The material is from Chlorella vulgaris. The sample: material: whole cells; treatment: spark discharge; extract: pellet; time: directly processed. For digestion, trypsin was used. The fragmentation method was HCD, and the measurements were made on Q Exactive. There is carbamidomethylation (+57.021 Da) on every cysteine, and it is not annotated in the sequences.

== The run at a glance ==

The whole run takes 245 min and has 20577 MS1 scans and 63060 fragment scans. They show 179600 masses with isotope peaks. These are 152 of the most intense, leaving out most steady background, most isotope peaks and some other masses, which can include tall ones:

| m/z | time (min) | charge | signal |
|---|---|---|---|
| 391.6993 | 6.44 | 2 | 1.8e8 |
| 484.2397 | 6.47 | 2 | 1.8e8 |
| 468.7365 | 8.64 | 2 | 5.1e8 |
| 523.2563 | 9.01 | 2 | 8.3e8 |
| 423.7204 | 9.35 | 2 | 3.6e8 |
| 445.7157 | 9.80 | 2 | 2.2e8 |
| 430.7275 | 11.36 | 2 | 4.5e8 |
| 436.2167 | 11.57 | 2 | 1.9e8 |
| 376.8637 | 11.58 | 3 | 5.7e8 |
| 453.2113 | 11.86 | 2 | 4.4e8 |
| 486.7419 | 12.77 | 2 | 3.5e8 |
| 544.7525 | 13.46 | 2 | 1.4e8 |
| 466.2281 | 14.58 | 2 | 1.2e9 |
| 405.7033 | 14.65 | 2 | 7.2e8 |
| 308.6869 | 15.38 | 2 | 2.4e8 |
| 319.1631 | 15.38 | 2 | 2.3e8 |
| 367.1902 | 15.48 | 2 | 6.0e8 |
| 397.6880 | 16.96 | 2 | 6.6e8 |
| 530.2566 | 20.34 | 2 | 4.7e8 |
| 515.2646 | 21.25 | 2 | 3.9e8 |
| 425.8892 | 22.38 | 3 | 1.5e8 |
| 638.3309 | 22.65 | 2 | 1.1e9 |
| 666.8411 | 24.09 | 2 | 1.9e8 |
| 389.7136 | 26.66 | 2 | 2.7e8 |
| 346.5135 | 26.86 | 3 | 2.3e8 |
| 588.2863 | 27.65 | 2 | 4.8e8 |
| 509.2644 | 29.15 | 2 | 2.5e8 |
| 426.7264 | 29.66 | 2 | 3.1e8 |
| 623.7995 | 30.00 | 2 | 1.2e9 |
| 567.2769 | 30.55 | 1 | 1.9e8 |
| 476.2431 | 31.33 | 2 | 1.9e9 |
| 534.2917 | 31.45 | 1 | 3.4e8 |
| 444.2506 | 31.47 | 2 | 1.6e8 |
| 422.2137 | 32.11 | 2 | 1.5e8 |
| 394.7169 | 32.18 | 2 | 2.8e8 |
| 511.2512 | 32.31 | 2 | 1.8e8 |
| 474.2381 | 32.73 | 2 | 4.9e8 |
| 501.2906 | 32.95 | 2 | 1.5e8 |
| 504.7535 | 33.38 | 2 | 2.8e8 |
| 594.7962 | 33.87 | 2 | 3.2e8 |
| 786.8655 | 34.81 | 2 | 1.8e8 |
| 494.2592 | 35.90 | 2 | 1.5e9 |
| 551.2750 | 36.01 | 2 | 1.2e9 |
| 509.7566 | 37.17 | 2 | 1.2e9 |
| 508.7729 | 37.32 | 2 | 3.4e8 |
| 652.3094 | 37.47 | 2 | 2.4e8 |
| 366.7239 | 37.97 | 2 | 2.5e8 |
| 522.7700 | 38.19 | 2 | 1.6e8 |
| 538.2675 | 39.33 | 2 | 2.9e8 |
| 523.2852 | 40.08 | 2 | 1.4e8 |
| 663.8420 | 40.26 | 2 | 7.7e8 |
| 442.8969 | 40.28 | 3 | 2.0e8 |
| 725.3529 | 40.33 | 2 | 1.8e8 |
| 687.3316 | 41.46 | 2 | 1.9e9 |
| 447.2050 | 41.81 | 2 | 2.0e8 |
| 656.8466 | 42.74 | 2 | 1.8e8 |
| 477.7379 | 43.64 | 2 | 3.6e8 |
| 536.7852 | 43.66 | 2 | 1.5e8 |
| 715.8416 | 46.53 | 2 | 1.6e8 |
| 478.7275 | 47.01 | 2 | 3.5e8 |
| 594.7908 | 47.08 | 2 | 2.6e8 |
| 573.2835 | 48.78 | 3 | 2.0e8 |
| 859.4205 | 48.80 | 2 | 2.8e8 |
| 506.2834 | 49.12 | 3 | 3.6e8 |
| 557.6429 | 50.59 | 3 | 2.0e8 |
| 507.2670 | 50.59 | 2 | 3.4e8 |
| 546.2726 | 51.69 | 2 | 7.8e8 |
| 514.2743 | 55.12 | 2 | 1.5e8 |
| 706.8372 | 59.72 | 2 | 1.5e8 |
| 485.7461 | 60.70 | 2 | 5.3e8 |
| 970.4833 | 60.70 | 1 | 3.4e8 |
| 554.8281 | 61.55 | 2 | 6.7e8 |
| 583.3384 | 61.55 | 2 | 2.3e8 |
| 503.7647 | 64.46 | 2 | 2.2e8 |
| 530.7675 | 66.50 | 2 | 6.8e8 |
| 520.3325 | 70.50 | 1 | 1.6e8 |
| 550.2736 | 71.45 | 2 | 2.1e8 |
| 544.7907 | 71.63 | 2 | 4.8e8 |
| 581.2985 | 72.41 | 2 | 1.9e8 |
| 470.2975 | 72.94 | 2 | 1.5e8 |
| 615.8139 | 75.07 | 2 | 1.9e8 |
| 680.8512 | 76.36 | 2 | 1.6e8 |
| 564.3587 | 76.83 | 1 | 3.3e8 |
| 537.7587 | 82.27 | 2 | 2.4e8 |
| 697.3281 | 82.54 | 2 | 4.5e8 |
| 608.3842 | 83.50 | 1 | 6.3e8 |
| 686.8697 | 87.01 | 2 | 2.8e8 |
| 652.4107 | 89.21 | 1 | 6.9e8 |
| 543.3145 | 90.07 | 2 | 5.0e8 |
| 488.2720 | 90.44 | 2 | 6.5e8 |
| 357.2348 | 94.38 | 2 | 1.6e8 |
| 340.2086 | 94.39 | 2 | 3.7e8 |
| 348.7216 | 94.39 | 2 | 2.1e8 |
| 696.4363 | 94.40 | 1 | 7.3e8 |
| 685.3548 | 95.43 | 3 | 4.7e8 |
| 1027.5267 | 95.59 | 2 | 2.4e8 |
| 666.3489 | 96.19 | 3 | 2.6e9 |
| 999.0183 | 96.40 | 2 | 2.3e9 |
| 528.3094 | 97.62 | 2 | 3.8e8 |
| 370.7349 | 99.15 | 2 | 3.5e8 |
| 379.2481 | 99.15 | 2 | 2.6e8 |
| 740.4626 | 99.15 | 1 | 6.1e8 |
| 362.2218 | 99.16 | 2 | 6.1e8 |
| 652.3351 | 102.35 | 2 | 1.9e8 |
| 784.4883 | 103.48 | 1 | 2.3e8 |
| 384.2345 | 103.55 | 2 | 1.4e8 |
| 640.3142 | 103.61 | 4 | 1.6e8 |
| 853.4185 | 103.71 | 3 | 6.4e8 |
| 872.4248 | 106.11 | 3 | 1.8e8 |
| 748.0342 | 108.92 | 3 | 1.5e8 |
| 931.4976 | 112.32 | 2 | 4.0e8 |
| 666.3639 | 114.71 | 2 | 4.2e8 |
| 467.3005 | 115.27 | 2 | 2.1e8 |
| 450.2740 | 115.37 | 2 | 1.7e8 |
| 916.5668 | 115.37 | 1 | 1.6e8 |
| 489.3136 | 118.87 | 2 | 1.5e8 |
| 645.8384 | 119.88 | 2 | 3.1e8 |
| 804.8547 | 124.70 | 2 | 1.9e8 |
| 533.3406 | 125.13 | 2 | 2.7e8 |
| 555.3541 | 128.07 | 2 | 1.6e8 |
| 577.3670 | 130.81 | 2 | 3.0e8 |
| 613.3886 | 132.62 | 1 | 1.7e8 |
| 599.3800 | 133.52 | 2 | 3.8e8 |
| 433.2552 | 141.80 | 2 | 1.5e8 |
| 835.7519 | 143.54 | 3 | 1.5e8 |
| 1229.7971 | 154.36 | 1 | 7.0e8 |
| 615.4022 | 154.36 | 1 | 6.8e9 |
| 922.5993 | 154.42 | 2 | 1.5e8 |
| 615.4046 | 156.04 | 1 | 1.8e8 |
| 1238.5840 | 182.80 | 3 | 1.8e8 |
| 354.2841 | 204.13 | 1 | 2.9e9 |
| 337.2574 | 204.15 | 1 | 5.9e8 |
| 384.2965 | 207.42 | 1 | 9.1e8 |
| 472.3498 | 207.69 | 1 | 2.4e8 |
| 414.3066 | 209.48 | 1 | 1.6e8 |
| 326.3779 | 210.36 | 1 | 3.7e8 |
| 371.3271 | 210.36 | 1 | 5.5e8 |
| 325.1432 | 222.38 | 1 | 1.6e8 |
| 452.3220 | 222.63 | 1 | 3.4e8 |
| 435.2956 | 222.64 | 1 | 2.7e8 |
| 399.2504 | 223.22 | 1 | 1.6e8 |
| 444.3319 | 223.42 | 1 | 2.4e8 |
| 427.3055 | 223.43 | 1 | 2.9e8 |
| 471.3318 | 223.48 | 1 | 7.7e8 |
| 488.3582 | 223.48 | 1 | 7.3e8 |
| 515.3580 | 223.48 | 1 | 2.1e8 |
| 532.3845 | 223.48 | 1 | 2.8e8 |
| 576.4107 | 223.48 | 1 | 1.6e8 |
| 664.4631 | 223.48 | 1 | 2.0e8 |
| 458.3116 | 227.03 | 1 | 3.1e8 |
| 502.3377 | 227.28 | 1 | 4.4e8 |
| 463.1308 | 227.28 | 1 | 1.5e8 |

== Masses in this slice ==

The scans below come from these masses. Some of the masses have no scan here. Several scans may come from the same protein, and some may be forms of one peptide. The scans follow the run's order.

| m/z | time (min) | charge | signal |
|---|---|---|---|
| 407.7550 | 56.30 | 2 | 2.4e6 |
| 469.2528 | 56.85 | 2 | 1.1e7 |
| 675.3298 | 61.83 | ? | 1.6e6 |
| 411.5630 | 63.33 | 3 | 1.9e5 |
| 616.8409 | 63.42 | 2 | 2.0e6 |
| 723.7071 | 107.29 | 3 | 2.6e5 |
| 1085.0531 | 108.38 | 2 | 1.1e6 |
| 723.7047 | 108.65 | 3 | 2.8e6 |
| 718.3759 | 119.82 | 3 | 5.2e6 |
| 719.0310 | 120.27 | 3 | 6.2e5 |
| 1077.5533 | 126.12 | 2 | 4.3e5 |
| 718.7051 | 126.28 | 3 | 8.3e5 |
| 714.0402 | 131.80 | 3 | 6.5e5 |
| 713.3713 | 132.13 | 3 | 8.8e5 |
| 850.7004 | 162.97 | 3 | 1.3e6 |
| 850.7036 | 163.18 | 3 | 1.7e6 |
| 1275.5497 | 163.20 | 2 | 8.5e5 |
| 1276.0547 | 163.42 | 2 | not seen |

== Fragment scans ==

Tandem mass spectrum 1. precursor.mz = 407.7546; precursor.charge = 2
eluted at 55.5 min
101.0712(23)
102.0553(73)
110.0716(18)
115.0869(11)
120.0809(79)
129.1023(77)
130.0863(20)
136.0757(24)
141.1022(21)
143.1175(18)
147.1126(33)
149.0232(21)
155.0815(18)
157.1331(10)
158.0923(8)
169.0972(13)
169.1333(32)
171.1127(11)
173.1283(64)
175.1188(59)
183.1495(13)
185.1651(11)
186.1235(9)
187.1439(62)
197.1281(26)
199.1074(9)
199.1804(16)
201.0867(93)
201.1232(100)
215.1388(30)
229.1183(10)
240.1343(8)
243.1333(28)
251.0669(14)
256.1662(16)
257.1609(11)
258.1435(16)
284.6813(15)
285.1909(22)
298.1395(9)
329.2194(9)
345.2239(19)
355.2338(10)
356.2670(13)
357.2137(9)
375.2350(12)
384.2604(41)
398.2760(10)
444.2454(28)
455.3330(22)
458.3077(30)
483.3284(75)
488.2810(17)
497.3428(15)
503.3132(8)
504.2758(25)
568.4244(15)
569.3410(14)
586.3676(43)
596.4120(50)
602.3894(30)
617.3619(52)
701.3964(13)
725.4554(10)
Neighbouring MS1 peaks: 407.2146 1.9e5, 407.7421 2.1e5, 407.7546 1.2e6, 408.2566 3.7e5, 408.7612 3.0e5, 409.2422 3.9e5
Candidates:
1. KGVVVLEA (prob. 98%)
Fragment annotation: immonium E 102.0553; b2-NH3+ 169.0972; b2+ 186.1235; y2-H2O+ 201.0867; b3+ 285.1909; a4+ 356.2670; b4+ 384.2604; a5+ 455.3330; b5+ 483.3284; b6+ 596.4120; b7+ 725.4554

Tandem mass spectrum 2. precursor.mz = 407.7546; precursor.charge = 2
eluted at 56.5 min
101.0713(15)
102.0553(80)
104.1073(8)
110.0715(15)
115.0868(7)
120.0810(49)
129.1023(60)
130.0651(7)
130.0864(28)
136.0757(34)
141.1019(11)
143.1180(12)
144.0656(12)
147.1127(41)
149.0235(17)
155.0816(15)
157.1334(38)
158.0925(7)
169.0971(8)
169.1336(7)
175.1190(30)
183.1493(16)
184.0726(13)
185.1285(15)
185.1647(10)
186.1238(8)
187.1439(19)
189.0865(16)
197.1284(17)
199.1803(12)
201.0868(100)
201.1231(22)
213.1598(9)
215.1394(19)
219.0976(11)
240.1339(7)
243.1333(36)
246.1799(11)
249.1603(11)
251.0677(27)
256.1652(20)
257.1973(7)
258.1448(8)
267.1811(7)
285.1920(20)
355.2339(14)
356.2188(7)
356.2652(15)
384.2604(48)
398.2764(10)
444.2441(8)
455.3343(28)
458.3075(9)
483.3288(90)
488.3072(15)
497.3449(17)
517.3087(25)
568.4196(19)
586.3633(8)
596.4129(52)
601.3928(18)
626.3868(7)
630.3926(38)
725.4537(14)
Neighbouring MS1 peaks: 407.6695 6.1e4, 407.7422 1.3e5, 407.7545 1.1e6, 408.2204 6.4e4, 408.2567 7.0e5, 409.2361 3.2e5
The same precursor as scan 1. Recurring here: scan 1's b2+, b3+, b4+, b5+, b6+ and b7+.
Candidates:
1. KGVVVLEA (prob. 98%)
Fragment annotation: immonium E 102.0553; b2-NH3+ 169.0971; b2+ 186.1238; y2-H2O+ 201.0868; y2+ 219.0976; int. GVV 256.1652; a3+ 257.1973; b3-H2O+ 267.1811; b3+ 285.1920; int. GVVV 355.2339; a4+ 356.2652; b4+ 384.2604; a5+ 455.3343; b5+ 483.3288; a6+ 568.4196; b6+ 596.4129; b7+ 725.4537

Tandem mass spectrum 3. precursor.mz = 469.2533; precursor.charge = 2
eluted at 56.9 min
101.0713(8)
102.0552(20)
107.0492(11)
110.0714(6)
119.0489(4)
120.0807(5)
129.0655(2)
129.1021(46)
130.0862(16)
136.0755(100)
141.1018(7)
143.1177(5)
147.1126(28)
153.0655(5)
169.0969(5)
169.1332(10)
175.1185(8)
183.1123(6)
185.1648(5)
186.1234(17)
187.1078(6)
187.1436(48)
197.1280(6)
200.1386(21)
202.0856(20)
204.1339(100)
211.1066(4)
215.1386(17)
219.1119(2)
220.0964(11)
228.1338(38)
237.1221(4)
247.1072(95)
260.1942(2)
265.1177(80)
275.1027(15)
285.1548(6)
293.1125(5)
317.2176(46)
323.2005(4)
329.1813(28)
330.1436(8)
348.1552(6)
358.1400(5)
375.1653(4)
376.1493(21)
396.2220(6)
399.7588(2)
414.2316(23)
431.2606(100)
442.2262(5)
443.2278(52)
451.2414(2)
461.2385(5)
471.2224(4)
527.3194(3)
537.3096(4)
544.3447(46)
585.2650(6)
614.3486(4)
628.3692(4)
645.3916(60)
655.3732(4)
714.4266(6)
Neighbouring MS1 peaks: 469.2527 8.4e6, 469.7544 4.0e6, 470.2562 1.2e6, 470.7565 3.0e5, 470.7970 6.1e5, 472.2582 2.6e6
Candidates:
1. EYTINLGK (prob. 99%)
Fragment annotation: a1+ 102.0552; y1-H2O+ 129.1021; y1-NH3+ 130.0862; immonium Y 136.0755; y1+ 147.1126; y2-H2O+ 186.1234; y2-NH3+ 187.1078; int. TI-CO 187.1436; int. TI-H2O 197.1280; int. IN-CO 200.1386; y2+ 204.1339; int. TI 215.1386; int. IN 228.1338; a2+ 265.1177; b2-H2O+ 275.1027; int. NLG 285.1548; b2+ 293.1125; y3+ 317.2176; y6++ 323.2005; int. TIN 329.1813; b3-H2O+ 376.1493; y7-NH3++ 396.2220; y4-NH3+ 414.2316; y4+ 431.2606; y5-NH3+ 527.3194; y5+ 544.3447; y6-NH3+ 628.3692; y6+ 645.3916

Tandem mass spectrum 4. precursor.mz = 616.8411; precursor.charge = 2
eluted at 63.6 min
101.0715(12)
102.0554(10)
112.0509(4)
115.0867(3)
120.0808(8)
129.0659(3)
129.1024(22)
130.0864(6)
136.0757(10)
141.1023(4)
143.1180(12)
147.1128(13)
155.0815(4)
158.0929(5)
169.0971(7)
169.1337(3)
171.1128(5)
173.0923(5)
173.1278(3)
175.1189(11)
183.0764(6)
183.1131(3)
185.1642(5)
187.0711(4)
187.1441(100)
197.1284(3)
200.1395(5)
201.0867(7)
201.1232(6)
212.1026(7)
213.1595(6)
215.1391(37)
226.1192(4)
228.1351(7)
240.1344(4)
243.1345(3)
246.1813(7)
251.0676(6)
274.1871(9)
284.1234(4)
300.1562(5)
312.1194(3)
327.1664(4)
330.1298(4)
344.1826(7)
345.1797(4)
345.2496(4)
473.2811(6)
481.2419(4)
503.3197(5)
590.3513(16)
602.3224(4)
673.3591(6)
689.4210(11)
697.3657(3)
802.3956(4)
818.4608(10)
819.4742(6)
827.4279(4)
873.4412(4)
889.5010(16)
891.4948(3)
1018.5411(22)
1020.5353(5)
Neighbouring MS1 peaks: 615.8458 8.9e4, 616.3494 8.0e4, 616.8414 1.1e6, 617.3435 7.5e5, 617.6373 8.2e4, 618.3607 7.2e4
Candidates:
1. TLEAEVSGTVVK (prob. 99%)
Fragment annotation: immonium E 102.0554; y1-H2O+ 129.1024; y1-NH3+ 130.0864; y1+ 147.1128; int. EA-CO 173.0923; int. TV-CO 173.1278; int. EA-H2O 183.0764; int. TV-H2O 183.1131; a2+ 187.1441; b2-H2O+ 197.1284; int. EA 201.0867; int. TV 201.1232; b2+ 215.1391; int. LE 243.1345; y2+ 246.1813; int. AEV 300.1562; int. EAE-H2O 312.1194; int. EAE 330.1298; b3+ 344.1826; int. VSGT 345.1797; y3+ 345.2496; y5+ 503.3197; y6+ 590.3513; y7+ 689.4210; y8+ 818.4608; y9+ 889.5010; y10+ 1018.5411

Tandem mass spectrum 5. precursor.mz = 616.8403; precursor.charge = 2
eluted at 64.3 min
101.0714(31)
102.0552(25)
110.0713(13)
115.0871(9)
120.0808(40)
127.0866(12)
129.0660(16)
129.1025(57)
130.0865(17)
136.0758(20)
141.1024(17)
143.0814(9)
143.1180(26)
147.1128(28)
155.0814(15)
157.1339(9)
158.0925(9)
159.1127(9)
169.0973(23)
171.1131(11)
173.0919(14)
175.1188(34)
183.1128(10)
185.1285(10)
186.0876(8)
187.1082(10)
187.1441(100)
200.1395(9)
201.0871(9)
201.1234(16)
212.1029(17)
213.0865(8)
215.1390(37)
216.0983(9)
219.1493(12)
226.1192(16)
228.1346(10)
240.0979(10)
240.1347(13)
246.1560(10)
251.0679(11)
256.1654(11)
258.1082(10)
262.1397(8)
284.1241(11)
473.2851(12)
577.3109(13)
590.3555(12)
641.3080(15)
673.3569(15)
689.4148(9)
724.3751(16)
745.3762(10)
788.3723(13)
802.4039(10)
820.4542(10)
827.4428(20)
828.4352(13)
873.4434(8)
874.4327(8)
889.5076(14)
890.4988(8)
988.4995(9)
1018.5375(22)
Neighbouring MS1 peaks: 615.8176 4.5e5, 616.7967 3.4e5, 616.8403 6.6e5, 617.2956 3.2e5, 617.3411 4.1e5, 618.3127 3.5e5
The same precursor as scan 4. Shared peaks include that scan's b2+, y1+, y6+, y7+, y9+ and y10+.
Candidates:
1. TLEAEVSGTVVK (prob. 85%)
Fragment annotation: immonium E 102.0552; y1-H2O+ 129.1025; y1-NH3+ 130.0865; y1+ 147.1128; a2+ 187.1441; b2+ 215.1390; y6+ 590.3555; y7+ 689.4148; y9+ 889.5076; y10+ 1018.5375

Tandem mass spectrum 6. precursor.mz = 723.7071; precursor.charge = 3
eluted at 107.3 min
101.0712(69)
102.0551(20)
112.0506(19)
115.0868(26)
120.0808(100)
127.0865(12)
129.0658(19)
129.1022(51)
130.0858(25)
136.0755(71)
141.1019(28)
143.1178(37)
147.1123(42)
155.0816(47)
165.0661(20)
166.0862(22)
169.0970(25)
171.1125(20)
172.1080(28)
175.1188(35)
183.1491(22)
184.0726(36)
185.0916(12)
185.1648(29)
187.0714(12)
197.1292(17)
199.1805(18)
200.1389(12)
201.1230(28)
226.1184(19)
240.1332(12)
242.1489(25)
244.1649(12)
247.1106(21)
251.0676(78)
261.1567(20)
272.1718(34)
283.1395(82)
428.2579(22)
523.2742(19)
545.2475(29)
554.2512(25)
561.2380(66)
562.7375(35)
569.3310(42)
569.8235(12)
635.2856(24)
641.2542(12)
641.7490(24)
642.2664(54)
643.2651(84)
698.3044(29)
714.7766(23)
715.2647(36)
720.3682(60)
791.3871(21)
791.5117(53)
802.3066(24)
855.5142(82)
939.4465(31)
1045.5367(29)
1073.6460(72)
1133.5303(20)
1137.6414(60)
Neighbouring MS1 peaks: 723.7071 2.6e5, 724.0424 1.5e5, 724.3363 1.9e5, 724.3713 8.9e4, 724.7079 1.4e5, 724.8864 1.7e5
Candidates:
1. VM(ox)AENGDSVLPGQPLM(ox)IIRP (prob. 90%)
Fragment annotation: immonium Q 101.0712; immonium E 102.0551; b2+ 247.1106; y2+ 272.1718; y7++ 428.2579; b5+ 561.2380; y10++ 569.3310; b7-H2O+ 715.2647; y7-CH4SO+ 791.5117; b8-H2O+ 802.3066; y7+ 855.5142; y10-CH4SO+ 1073.6460; y10+ 1137.6414

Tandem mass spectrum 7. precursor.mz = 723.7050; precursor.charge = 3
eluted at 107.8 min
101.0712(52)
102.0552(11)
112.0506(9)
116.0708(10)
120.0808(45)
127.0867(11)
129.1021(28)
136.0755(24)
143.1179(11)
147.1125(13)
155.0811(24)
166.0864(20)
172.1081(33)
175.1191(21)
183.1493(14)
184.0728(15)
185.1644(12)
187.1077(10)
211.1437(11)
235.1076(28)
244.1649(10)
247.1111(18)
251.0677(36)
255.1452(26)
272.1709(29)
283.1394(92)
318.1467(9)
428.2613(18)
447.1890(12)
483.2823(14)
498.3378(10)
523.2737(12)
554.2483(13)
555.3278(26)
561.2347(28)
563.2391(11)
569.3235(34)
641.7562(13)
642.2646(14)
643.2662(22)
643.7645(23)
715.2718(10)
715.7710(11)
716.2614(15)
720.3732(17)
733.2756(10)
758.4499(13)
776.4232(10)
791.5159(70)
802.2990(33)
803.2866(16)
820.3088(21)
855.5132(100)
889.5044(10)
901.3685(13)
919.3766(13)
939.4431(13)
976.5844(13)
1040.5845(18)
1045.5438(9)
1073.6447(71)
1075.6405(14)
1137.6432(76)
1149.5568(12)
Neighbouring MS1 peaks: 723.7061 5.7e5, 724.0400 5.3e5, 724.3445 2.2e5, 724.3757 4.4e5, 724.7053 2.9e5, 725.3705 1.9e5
Same precursor as scan 6. Shared peaks include scan 6's b2+, b5+, y2+, y7+, y7++, y10+ and y10++.
Candidates:
1. VM(ox)AENGDSVLPGQPLM(ox)IIRP (prob. 99%)
Fragment annotation: immonium Q 101.0712; immonium E 102.0552; y1+ 116.0708; b2+ 247.1111; y2-NH3+ 255.1452; y2+ 272.1709; int. PGQ 283.1394; b3+ 318.1467; y7++ 428.2613; b4+ 447.1890; y4+ 498.3378; b5+ 561.2347; y10++ 569.3235; b7-H2O+ 715.2718; b7-NH3+ 716.2614; b7+ 733.2756; y6+ 758.4499; y14++ 776.4232; y7-CH4SO+ 791.5159; b8-H2O+ 802.2990; b8-NH3+ 803.2866; b8+ 820.3088; y7+ 855.5132; b9-H2O+ 901.3685; b9+ 919.3766; y9-CH4SO+ 976.5844; y9+ 1040.5845; y10-CH4SO+ 1073.6447; y10+ 1137.6432

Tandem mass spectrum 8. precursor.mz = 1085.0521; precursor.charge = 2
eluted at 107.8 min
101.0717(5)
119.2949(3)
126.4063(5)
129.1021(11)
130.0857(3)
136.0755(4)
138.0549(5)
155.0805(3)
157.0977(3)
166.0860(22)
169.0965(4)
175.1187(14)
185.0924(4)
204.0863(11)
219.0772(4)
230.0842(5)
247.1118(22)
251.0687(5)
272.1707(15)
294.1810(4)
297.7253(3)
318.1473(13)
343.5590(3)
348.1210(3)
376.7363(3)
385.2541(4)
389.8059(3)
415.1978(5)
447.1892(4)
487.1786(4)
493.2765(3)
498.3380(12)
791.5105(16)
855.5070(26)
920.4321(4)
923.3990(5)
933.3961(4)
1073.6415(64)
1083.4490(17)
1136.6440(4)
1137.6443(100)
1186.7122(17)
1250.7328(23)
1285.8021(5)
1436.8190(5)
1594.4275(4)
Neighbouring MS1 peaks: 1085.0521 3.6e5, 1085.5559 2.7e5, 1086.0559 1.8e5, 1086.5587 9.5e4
The same neutral mass as scan 7, at another charge and at about the same time. Recurring here: that scan's b2+, b3+, b4+, y2+, y4+, y7+ and y10+.
Candidates:
1. VM(ox)AENGDSVLPGQPLM(ox)IIRP (prob. 99%)
Fragment annotation: immonium Q 101.0717; int. PG 155.0805; int. M(ox)A 219.0772; b2+ 247.1118; y2+ 272.1707; b3+ 318.1473; int. M(ox)AE 348.1210; y3+ 385.2541; b4+ 447.1892; int. PGQPL 493.2765; y4+ 498.3380; y7-CH4SO+ 791.5105; y7+ 855.5070; y10-CH4SO+ 1073.6415; y10+ 1137.6443; y11+ 1250.7328; y12-CH4SO+ 1285.8021; y13+ 1436.8190

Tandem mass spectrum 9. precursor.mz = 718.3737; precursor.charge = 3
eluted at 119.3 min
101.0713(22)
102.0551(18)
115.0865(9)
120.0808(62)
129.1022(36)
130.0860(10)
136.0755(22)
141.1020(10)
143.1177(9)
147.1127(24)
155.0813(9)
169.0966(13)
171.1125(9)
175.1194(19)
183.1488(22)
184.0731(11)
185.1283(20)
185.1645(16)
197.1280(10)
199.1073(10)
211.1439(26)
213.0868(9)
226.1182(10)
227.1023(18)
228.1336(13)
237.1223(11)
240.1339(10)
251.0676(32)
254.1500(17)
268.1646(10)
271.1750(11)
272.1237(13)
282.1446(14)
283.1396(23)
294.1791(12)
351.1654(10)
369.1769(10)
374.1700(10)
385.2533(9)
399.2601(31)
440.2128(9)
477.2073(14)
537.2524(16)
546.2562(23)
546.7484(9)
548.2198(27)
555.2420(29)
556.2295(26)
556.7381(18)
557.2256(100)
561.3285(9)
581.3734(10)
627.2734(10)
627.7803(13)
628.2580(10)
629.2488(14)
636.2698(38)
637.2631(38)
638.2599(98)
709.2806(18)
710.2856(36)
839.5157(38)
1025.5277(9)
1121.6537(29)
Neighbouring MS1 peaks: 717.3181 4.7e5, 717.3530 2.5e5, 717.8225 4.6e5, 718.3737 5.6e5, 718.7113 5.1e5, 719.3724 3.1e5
Against scan 8, this peptide measures about 15.99 Da lighter. Recurring here: that scan's y3+. Shifted by that mass: scan 8's y7+ to 839.5157, y10+ to 1121.6537.
Candidates:
1. VM(ox)AENGDSVLPGQPLMIIRP (prob. 60%)
Fragment annotation: immonium Q 101.0713; immonium E 102.0551; b3-CH4SO+ 254.1500; y3+ 385.2533; y10++ 561.3285; y7+ 839.5157; y10+ 1121.6537

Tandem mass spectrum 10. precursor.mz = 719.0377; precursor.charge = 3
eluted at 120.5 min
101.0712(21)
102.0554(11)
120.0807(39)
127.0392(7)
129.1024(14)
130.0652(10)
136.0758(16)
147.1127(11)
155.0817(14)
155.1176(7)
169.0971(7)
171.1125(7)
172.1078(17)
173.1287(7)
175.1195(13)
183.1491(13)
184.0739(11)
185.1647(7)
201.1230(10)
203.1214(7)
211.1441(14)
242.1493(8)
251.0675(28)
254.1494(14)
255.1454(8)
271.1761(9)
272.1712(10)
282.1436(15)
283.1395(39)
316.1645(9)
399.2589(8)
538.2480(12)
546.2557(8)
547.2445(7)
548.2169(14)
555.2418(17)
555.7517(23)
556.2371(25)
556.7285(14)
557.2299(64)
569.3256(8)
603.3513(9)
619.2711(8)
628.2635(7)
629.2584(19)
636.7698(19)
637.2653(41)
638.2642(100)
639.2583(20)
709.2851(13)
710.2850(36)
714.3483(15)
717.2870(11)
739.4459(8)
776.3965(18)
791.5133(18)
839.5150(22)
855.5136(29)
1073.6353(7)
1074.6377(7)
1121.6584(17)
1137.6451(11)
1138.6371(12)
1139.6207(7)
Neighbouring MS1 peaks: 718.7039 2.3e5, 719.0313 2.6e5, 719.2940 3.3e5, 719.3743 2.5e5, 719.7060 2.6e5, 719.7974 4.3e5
Candidates:
1. VMAEN(deam)GDSVLPGQPLM(ox)IIRP via the M+1 peak (prob. 45%)
2. VMAENGDSVLPGQPLM(ox)IIRP via the M+2 peak (prob. 5%)
Fragment annotation for the first candidate: immonium Q 101.0712; immonium E 102.0554; a2+ 203.1214; y2-NH3+ 255.1454; y2+ 272.1712; y10++ 569.3256; y7-CH4SO+ 791.5133; y7+ 855.5136; y10+ 1137.6451

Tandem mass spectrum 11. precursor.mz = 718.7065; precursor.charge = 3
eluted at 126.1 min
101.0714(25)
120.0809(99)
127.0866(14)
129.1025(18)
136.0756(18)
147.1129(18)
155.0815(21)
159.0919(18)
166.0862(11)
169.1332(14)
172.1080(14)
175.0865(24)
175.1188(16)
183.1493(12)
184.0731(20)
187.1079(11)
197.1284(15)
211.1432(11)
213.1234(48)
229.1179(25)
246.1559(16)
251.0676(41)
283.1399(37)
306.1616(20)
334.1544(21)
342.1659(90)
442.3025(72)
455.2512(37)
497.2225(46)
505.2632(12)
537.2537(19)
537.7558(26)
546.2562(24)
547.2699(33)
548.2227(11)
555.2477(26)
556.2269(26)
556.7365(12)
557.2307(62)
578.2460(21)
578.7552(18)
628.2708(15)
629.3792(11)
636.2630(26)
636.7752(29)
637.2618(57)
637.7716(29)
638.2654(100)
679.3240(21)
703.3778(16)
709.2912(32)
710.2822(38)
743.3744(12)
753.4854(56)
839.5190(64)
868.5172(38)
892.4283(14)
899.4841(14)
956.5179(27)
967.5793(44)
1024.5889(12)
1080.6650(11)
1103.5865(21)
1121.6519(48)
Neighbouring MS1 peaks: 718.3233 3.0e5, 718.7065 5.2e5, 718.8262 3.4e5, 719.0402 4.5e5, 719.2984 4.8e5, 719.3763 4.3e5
Candidates:
1. VM(ox)AENGDSVLPGQPLMIIRP via the M+1 peak (prob. 50%)
2. VM(ox)AEN(deam)GDSVLPGQPLMIIRP (prob. 25%)
Fragment annotation for the first candidate: immonium Q 101.0714; y5+ 629.3792; y7+ 839.5190; y8+ 967.5793; y9+ 1024.5889; y10+ 1121.6519

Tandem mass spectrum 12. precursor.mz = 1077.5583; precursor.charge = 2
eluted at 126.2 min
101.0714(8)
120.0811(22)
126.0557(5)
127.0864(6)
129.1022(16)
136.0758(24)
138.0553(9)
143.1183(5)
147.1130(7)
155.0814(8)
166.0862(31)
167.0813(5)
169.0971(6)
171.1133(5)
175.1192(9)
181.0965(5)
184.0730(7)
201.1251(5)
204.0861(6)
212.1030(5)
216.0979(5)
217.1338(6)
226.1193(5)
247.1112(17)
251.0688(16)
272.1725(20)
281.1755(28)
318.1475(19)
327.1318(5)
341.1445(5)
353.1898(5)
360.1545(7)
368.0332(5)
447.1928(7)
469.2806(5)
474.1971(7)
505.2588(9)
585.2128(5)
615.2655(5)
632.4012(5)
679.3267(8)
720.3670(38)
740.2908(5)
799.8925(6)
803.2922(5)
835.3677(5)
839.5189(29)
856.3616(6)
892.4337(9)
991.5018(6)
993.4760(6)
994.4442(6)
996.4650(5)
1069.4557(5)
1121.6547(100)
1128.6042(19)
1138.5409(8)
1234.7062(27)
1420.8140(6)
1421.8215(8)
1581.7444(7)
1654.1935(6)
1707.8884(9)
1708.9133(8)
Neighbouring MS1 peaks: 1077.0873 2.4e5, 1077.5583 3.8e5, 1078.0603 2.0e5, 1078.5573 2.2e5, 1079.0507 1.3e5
Candidates:
1. VM(ox)AENGDSVLPGQPLMIIRP via the M+1 peak (prob. 70%)
2. VM(ox)AEN(deam)GDSVLPGQPLMIIRP (prob. 20%)
Fragment annotation for the first candidate: immonium Q 101.0714; b2+ 247.1112; y2+ 272.1725; b3+ 318.1475; b4+ 447.1928; b8-NH3+ 803.2922; y7+ 839.5189; y10+ 1121.6547

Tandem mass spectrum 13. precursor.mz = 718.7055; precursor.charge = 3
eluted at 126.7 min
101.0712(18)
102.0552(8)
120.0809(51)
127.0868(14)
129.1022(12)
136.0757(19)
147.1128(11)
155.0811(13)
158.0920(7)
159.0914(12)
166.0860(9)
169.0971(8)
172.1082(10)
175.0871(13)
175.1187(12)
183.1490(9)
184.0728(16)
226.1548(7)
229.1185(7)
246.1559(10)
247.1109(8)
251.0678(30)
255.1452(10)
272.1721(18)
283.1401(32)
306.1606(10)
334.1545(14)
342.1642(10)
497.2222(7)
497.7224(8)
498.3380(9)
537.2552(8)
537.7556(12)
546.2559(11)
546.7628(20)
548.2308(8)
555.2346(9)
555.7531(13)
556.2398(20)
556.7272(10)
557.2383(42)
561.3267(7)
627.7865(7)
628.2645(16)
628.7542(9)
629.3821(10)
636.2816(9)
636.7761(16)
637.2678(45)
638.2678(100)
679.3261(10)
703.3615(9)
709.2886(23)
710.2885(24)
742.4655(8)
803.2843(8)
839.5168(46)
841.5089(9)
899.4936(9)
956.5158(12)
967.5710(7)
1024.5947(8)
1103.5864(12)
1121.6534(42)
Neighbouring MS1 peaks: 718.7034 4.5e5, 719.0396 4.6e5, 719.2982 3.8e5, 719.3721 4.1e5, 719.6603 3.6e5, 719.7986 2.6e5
Relative to scan 8, this peptide measures about 14.99 Da lighter. Recurring here: that scan's b2+, y2+ and y4+.
Candidates:
1. VM(ox)AEN(deam)GDSVLPGQPLMIIRP (prob. 75%)
2. VM(ox)AENGDSVLPGQPLMIIRP via the M+1 peak (prob. 15%)
Fragment annotation for the first candidate: immonium Q 101.0712; immonium E 102.0552; b2+ 247.1109; y2-NH3+ 255.1452; y2+ 272.1721; y4+ 498.3380; y10++ 561.3267; y5+ 629.3821; y6+ 742.4655; b8-H2O+ 803.2843; y7+ 839.5168; y8+ 967.5710; y9+ 1024.5947; y10+ 1121.6534

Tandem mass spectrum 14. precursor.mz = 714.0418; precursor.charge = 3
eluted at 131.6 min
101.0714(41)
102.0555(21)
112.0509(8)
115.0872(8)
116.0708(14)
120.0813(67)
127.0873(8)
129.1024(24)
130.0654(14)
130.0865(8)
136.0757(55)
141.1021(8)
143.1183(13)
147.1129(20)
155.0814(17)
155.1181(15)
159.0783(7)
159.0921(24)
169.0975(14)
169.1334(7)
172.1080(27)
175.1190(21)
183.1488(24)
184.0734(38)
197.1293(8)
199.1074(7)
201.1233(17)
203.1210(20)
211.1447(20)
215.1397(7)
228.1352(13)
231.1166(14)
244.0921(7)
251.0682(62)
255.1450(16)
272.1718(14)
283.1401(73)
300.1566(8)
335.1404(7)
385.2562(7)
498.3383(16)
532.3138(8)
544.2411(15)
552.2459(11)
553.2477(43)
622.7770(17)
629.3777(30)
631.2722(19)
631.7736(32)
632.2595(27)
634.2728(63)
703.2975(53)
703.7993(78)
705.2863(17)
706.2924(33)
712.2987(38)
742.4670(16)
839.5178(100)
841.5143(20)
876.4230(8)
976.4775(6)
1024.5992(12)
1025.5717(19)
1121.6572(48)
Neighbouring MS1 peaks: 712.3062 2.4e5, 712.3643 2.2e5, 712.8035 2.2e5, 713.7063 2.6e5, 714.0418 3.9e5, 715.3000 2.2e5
Candidates:
1. VMAEN(deam)GDSVLPGQPLMIIRP via the M+2 peak (prob. 80%)
2. VMAENGDSVLPGQPLMIIRP via the M+3 peak (prob. 5%)
Fragment annotation for the first candidate: immonium Q 101.0714; immonium E 102.0555; y1+ 116.0708; a2+ 203.1210; b2+ 231.1166; y2-NH3+ 255.1450; y2+ 272.1718; int. PGQ 283.1401; y3+ 385.2562; y4+ 498.3383; y5+ 629.3777; y6+ 742.4670; y7+ 839.5178; y9+ 1024.5992; y10+ 1121.6572

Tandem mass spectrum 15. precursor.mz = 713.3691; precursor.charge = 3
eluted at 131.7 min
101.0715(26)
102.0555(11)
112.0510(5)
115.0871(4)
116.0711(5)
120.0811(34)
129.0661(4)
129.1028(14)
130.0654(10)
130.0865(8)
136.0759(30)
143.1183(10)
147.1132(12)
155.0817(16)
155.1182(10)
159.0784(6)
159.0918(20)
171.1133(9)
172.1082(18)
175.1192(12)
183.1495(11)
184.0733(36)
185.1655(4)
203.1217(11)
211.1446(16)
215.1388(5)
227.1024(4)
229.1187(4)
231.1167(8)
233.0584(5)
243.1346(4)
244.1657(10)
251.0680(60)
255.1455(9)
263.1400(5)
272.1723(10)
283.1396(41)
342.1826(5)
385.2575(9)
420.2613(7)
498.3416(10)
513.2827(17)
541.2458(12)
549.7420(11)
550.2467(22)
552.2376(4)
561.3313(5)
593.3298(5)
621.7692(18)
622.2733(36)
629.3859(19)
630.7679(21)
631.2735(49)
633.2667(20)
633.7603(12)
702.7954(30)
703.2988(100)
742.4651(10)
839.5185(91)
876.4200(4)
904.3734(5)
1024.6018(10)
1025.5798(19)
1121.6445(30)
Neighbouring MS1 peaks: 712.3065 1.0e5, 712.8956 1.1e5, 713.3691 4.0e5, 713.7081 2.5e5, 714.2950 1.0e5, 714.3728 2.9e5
Relative to scan 8, this peptide measures about 31.00 Da lighter. Shared peaks include scan 8's y2+, y3+ and y4+.
Candidates:
1. VMAEN(deam)GDSVLPGQPLMIIRP (prob. 90%)
Fragment annotation: immonium Q 101.0715; immonium E 102.0555; y1+ 116.0711; a2+ 203.1217; b2+ 231.1167; y2-NH3+ 255.1455; y2+ 272.1723; int. PGQ 283.1396; int. PLM 342.1826; y3+ 385.2575; y7++ 420.2613; y4+ 498.3416; y10++ 561.3313; y5+ 629.3859; y6+ 742.4651; y7+ 839.5185; b9+ 904.3734; y9+ 1024.6018; y10+ 1121.6445

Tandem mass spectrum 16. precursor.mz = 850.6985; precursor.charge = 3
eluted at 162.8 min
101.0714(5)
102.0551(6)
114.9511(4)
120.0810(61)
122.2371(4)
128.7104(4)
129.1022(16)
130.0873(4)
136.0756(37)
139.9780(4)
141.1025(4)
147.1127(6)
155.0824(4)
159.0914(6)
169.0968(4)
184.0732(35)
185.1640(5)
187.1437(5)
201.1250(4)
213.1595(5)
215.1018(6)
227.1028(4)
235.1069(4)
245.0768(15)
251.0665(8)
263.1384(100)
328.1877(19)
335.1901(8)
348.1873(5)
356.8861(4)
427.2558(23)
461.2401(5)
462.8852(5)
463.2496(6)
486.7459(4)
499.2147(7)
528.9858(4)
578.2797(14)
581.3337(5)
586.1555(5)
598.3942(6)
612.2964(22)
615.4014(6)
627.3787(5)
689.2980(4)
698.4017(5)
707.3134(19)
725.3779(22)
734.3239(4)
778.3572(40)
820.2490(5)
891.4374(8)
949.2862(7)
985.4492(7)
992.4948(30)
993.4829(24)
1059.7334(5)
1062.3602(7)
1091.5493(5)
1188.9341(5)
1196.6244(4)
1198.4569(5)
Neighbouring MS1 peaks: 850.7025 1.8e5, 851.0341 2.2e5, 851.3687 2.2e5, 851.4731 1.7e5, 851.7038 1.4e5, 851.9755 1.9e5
Candidates:
1. EDDEDSEELYSFVTLAEDQSTK (prob. 99%)
Fragment annotation: immonium Q 101.0714; a1+ 102.0551; immonium F 120.0810; y1-H2O+ 129.1022; y1-NH3+ 130.0873; immonium Y 136.0756; y1+ 147.1127; b2+ 245.0768; y3+ 335.1901; y4+ 463.2496; y5+ 578.2797; b5-H2O+ 586.1555; y6-H2O+ 689.2980; y6+ 707.3134; y7+ 778.3572; b7+ 820.2490; y8+ 891.4374; b8+ 949.2862; y9+ 992.4948; b9+ 1062.3602; y10+ 1091.5493

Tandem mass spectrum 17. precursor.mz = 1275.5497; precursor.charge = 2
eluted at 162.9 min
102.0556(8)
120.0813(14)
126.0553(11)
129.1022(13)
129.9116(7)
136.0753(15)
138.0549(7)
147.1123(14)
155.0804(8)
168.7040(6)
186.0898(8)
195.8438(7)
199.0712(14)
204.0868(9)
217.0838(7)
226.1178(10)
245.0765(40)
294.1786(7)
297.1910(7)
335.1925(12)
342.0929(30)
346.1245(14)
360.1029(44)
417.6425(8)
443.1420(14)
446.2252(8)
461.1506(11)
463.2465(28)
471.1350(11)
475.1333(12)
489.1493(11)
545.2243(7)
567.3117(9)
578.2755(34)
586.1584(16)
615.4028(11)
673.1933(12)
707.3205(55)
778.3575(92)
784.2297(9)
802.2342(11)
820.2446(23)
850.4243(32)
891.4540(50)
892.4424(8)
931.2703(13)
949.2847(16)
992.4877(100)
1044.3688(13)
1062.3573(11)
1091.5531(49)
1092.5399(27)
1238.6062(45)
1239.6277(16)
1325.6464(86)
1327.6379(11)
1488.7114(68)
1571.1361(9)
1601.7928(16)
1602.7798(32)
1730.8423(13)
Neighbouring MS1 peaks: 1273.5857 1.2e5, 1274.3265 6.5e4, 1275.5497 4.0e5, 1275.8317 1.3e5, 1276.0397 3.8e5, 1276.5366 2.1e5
The same neutral mass as scan 16, in a different charge state and at about the same time. The peaks in common include that scan's y3+, y4+, y5+, y6+, y7+, y8+, y9+ and y10+.
Candidates:
1. EDDEDSEELYSFVTLAEDQSTK (prob. 99%)
Fragment annotation: a1+ 102.0556; immonium F 120.0813; y1-H2O+ 129.1022; immonium Y 136.0753; y1+ 147.1123; a2+ 217.0838; b2+ 245.0765; y3+ 335.1925; b3-H2O+ 342.0929; int. SEE 346.1245; b3+ 360.1029; y4-NH3+ 446.2252; a4+ 461.1506; y4+ 463.2465; b4-H2O+ 471.1350; b4+ 489.1493; y5+ 578.2755; b5-H2O+ 586.1584; b6-H2O+ 673.1933; y6+ 707.3205; y7+ 778.3575; b7-H2O+ 802.2342; b7+ 820.2446; y8+ 891.4540; b8-H2O+ 931.2703; b8+ 949.2847; y9+ 992.4877; b9-H2O+ 1044.3688; b9+ 1062.3573; y10+ 1091.5531; y11+ 1238.6062; y12+ 1325.6464; y13+ 1488.7114; y14+ 1601.7928; y15+ 1730.8423

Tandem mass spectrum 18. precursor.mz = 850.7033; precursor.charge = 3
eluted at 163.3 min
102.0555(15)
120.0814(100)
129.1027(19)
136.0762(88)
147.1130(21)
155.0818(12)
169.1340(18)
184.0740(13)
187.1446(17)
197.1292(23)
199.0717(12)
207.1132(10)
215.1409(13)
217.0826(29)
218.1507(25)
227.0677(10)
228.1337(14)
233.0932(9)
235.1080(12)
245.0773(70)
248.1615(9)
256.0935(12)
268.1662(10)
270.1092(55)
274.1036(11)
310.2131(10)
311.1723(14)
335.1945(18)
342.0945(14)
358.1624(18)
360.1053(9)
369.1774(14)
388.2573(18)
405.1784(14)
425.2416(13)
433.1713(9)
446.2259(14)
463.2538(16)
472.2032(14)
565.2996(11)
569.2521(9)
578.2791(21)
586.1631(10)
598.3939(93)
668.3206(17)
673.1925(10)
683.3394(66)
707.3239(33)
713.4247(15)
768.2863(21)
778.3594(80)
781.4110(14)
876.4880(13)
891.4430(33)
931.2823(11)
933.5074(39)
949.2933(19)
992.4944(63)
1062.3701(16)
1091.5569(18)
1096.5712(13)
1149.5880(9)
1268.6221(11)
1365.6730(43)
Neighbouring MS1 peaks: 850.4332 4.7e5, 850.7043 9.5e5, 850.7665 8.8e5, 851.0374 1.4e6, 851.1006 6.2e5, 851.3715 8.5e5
The same neutral mass as scan 17, at another charge and at about the same time. Shared peaks include scan 17's y3+, y4+, y5+, y6+, y7+, y8+, y9+ and y10+.
Candidates:
1. EDDEDSEELYSFVTLAEDQSTK (prob. 99%)
Fragment annotation: a1+ 102.0555; immonium F 120.0814; y1-H2O+ 129.1027; immonium Y 136.0762; y1+ 147.1130; int. TL-CO 187.1446; int. TL-H2O 197.1292; int. SF-CO 207.1132; int. TL 215.1409; a2+ 217.0826; b2-H2O+ 227.0677; int. SF 235.1080; b2+ 245.0773; y2+ 248.1615; y3+ 335.1945; b3-H2O+ 342.0945; b3+ 360.1053; y8++ 446.2259; y4+ 463.2538; y5+ 578.2791; b5-H2O+ 586.1631; b6-H2O+ 673.1925; y6+ 707.3239; y7+ 778.3594; y8+ 891.4430; b8-H2O+ 931.2823; b8+ 949.2933; y9+ 992.4944; b9+ 1062.3701; y10+ 1091.5569

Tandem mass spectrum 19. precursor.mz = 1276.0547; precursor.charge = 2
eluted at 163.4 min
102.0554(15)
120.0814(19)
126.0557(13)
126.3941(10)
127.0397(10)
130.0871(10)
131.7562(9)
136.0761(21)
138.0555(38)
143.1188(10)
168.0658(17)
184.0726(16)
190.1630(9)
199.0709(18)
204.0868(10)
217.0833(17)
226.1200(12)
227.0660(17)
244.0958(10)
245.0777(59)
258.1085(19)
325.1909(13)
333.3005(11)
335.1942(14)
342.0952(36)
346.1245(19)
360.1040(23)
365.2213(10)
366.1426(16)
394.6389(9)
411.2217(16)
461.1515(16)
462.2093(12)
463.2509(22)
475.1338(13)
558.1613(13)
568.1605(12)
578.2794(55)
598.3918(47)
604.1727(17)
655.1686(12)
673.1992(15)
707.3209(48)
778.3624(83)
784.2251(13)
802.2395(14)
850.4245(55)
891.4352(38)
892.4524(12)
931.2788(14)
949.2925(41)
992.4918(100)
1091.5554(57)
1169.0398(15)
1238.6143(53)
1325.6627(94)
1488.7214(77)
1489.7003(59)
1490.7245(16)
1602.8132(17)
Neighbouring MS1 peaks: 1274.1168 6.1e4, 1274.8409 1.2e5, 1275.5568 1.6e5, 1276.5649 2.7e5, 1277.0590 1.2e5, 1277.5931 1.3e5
Candidates:
1. EDDEDSEELYSFVTLAEDQSTK via the M+1 peak (prob. 99%)
Fragment annotation: a1+ 102.0554; immonium F 120.0814; y1-NH3+ 130.0871; immonium Y 136.0761; a2+ 217.0833; b2-H2O+ 227.0660; b2+ 245.0777; y3+ 335.1942; b3-H2O+ 342.0952; int. SEE 346.1245; b3+ 360.1040; int. EDSE 461.1515; y4+ 463.2509; int. DDED 475.1338; y5+ 578.2794; b5+ 604.1727; b6-H2O+ 673.1992; y6+ 707.3209; y7+ 778.3624; b7-H2O+ 802.2395; y8+ 891.4352; b8-H2O+ 931.2788; b8+ 949.2925; y9+ 992.4918; y10+ 1091.5554; y11+ 1238.6143; y12+ 1325.6627; y13+ 1488.7214

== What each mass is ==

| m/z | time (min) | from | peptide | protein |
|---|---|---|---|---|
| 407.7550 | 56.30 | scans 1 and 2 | KGVVVLEA | 60S ribosomal protein L31 (A0A9D4TMF0) |
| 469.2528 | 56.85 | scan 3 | EYTINLGK | 60S ribosomal protein L31 (A0A9D4TMF0) |
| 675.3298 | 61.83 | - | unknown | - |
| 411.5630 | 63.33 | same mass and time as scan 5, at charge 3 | TLEAEVSGTVVK | Biotin carboxyl carrier protein of acetyl-CoA carboxylase (A0A9D4YVD9) |
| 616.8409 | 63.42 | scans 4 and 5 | TLEAEVSGTVVK | Biotin carboxyl carrier protein of acetyl-CoA carboxylase (A0A9D4YVD9) |
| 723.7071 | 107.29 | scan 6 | VM(ox)AENGDSVLPGQPLM(ox)IIRP | Biotin carboxyl carrier protein of acetyl-CoA carboxylase (A0A9D4YVD9) |
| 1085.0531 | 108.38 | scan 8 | VM(ox)AENGDSVLPGQPLM(ox)IIRP | Biotin carboxyl carrier protein of acetyl-CoA carboxylase (A0A9D4YVD9) |
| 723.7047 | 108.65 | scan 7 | VM(ox)AENGDSVLPGQPLM(ox)IIRP | Biotin carboxyl carrier protein of acetyl-CoA carboxylase (A0A9D4YVD9) |
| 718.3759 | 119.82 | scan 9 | VM(ox)AENGDSVLPGQPLMIIRP (uncertain) | Biotin carboxyl carrier protein of acetyl-CoA carboxylase (A0A9D4YVD9), if the peptide is right |
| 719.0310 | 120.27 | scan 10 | VMAEN(deam)GDSVLPGQPLM(ox)IIRP via the M+1 peak (only a guess) | Biotin carboxyl carrier protein of acetyl-CoA carboxylase (A0A9D4YVD9), if the peptide is right |
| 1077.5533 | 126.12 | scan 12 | VM(ox)AENGDSVLPGQPLMIIRP via the M+1 peak (uncertain) | Biotin carboxyl carrier protein of acetyl-CoA carboxylase (A0A9D4YVD9) |
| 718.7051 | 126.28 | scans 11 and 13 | VM(ox)AEN(deam)GDSVLPGQPLMIIRP (uncertain) | Biotin carboxyl carrier protein of acetyl-CoA carboxylase (A0A9D4YVD9) |
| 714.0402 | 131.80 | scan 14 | VMAEN(deam)GDSVLPGQPLMIIRP via the M+2 peak (uncertain) | Biotin carboxyl carrier protein of acetyl-CoA carboxylase (A0A9D4YVD9) |
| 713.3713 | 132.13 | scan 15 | VMAEN(deam)GDSVLPGQPLMIIRP | Biotin carboxyl carrier protein of acetyl-CoA carboxylase (A0A9D4YVD9) |
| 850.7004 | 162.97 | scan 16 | EDDEDSEELYSFVTLAEDQSTK | 60S ribosomal protein L31 (A0A9D4TMF0) |
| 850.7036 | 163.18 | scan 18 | EDDEDSEELYSFVTLAEDQSTK | 60S ribosomal protein L31 (A0A9D4TMF0) |
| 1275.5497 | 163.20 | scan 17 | EDDEDSEELYSFVTLAEDQSTK | 60S ribosomal protein L31 (A0A9D4TMF0) |
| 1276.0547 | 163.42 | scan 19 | EDDEDSEELYSFVTLAEDQSTK via the M+1 peak | 60S ribosomal protein L31 (A0A9D4TMF0) |

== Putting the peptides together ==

- Scans 1, 2, 3, 16, 17, 18 and 19: 3 peptides of 60S ribosomal protein L31 (D9Q98_007627, A0A9D4TMF0). These scans cover residues 13-20 and 83-112 of its 112 residues.
- Scans 4, 5, 6, 7, 8, 12, 13, 14 and 15: 2 peptides of Biotin carboxyl carrier protein of acetyl-CoA carboxylase (D9Q98_006763, A0A9D4YVD9). These scans cover residues 201-232 of its 232 residues. Scans 9, 10 and 11 may belong here too.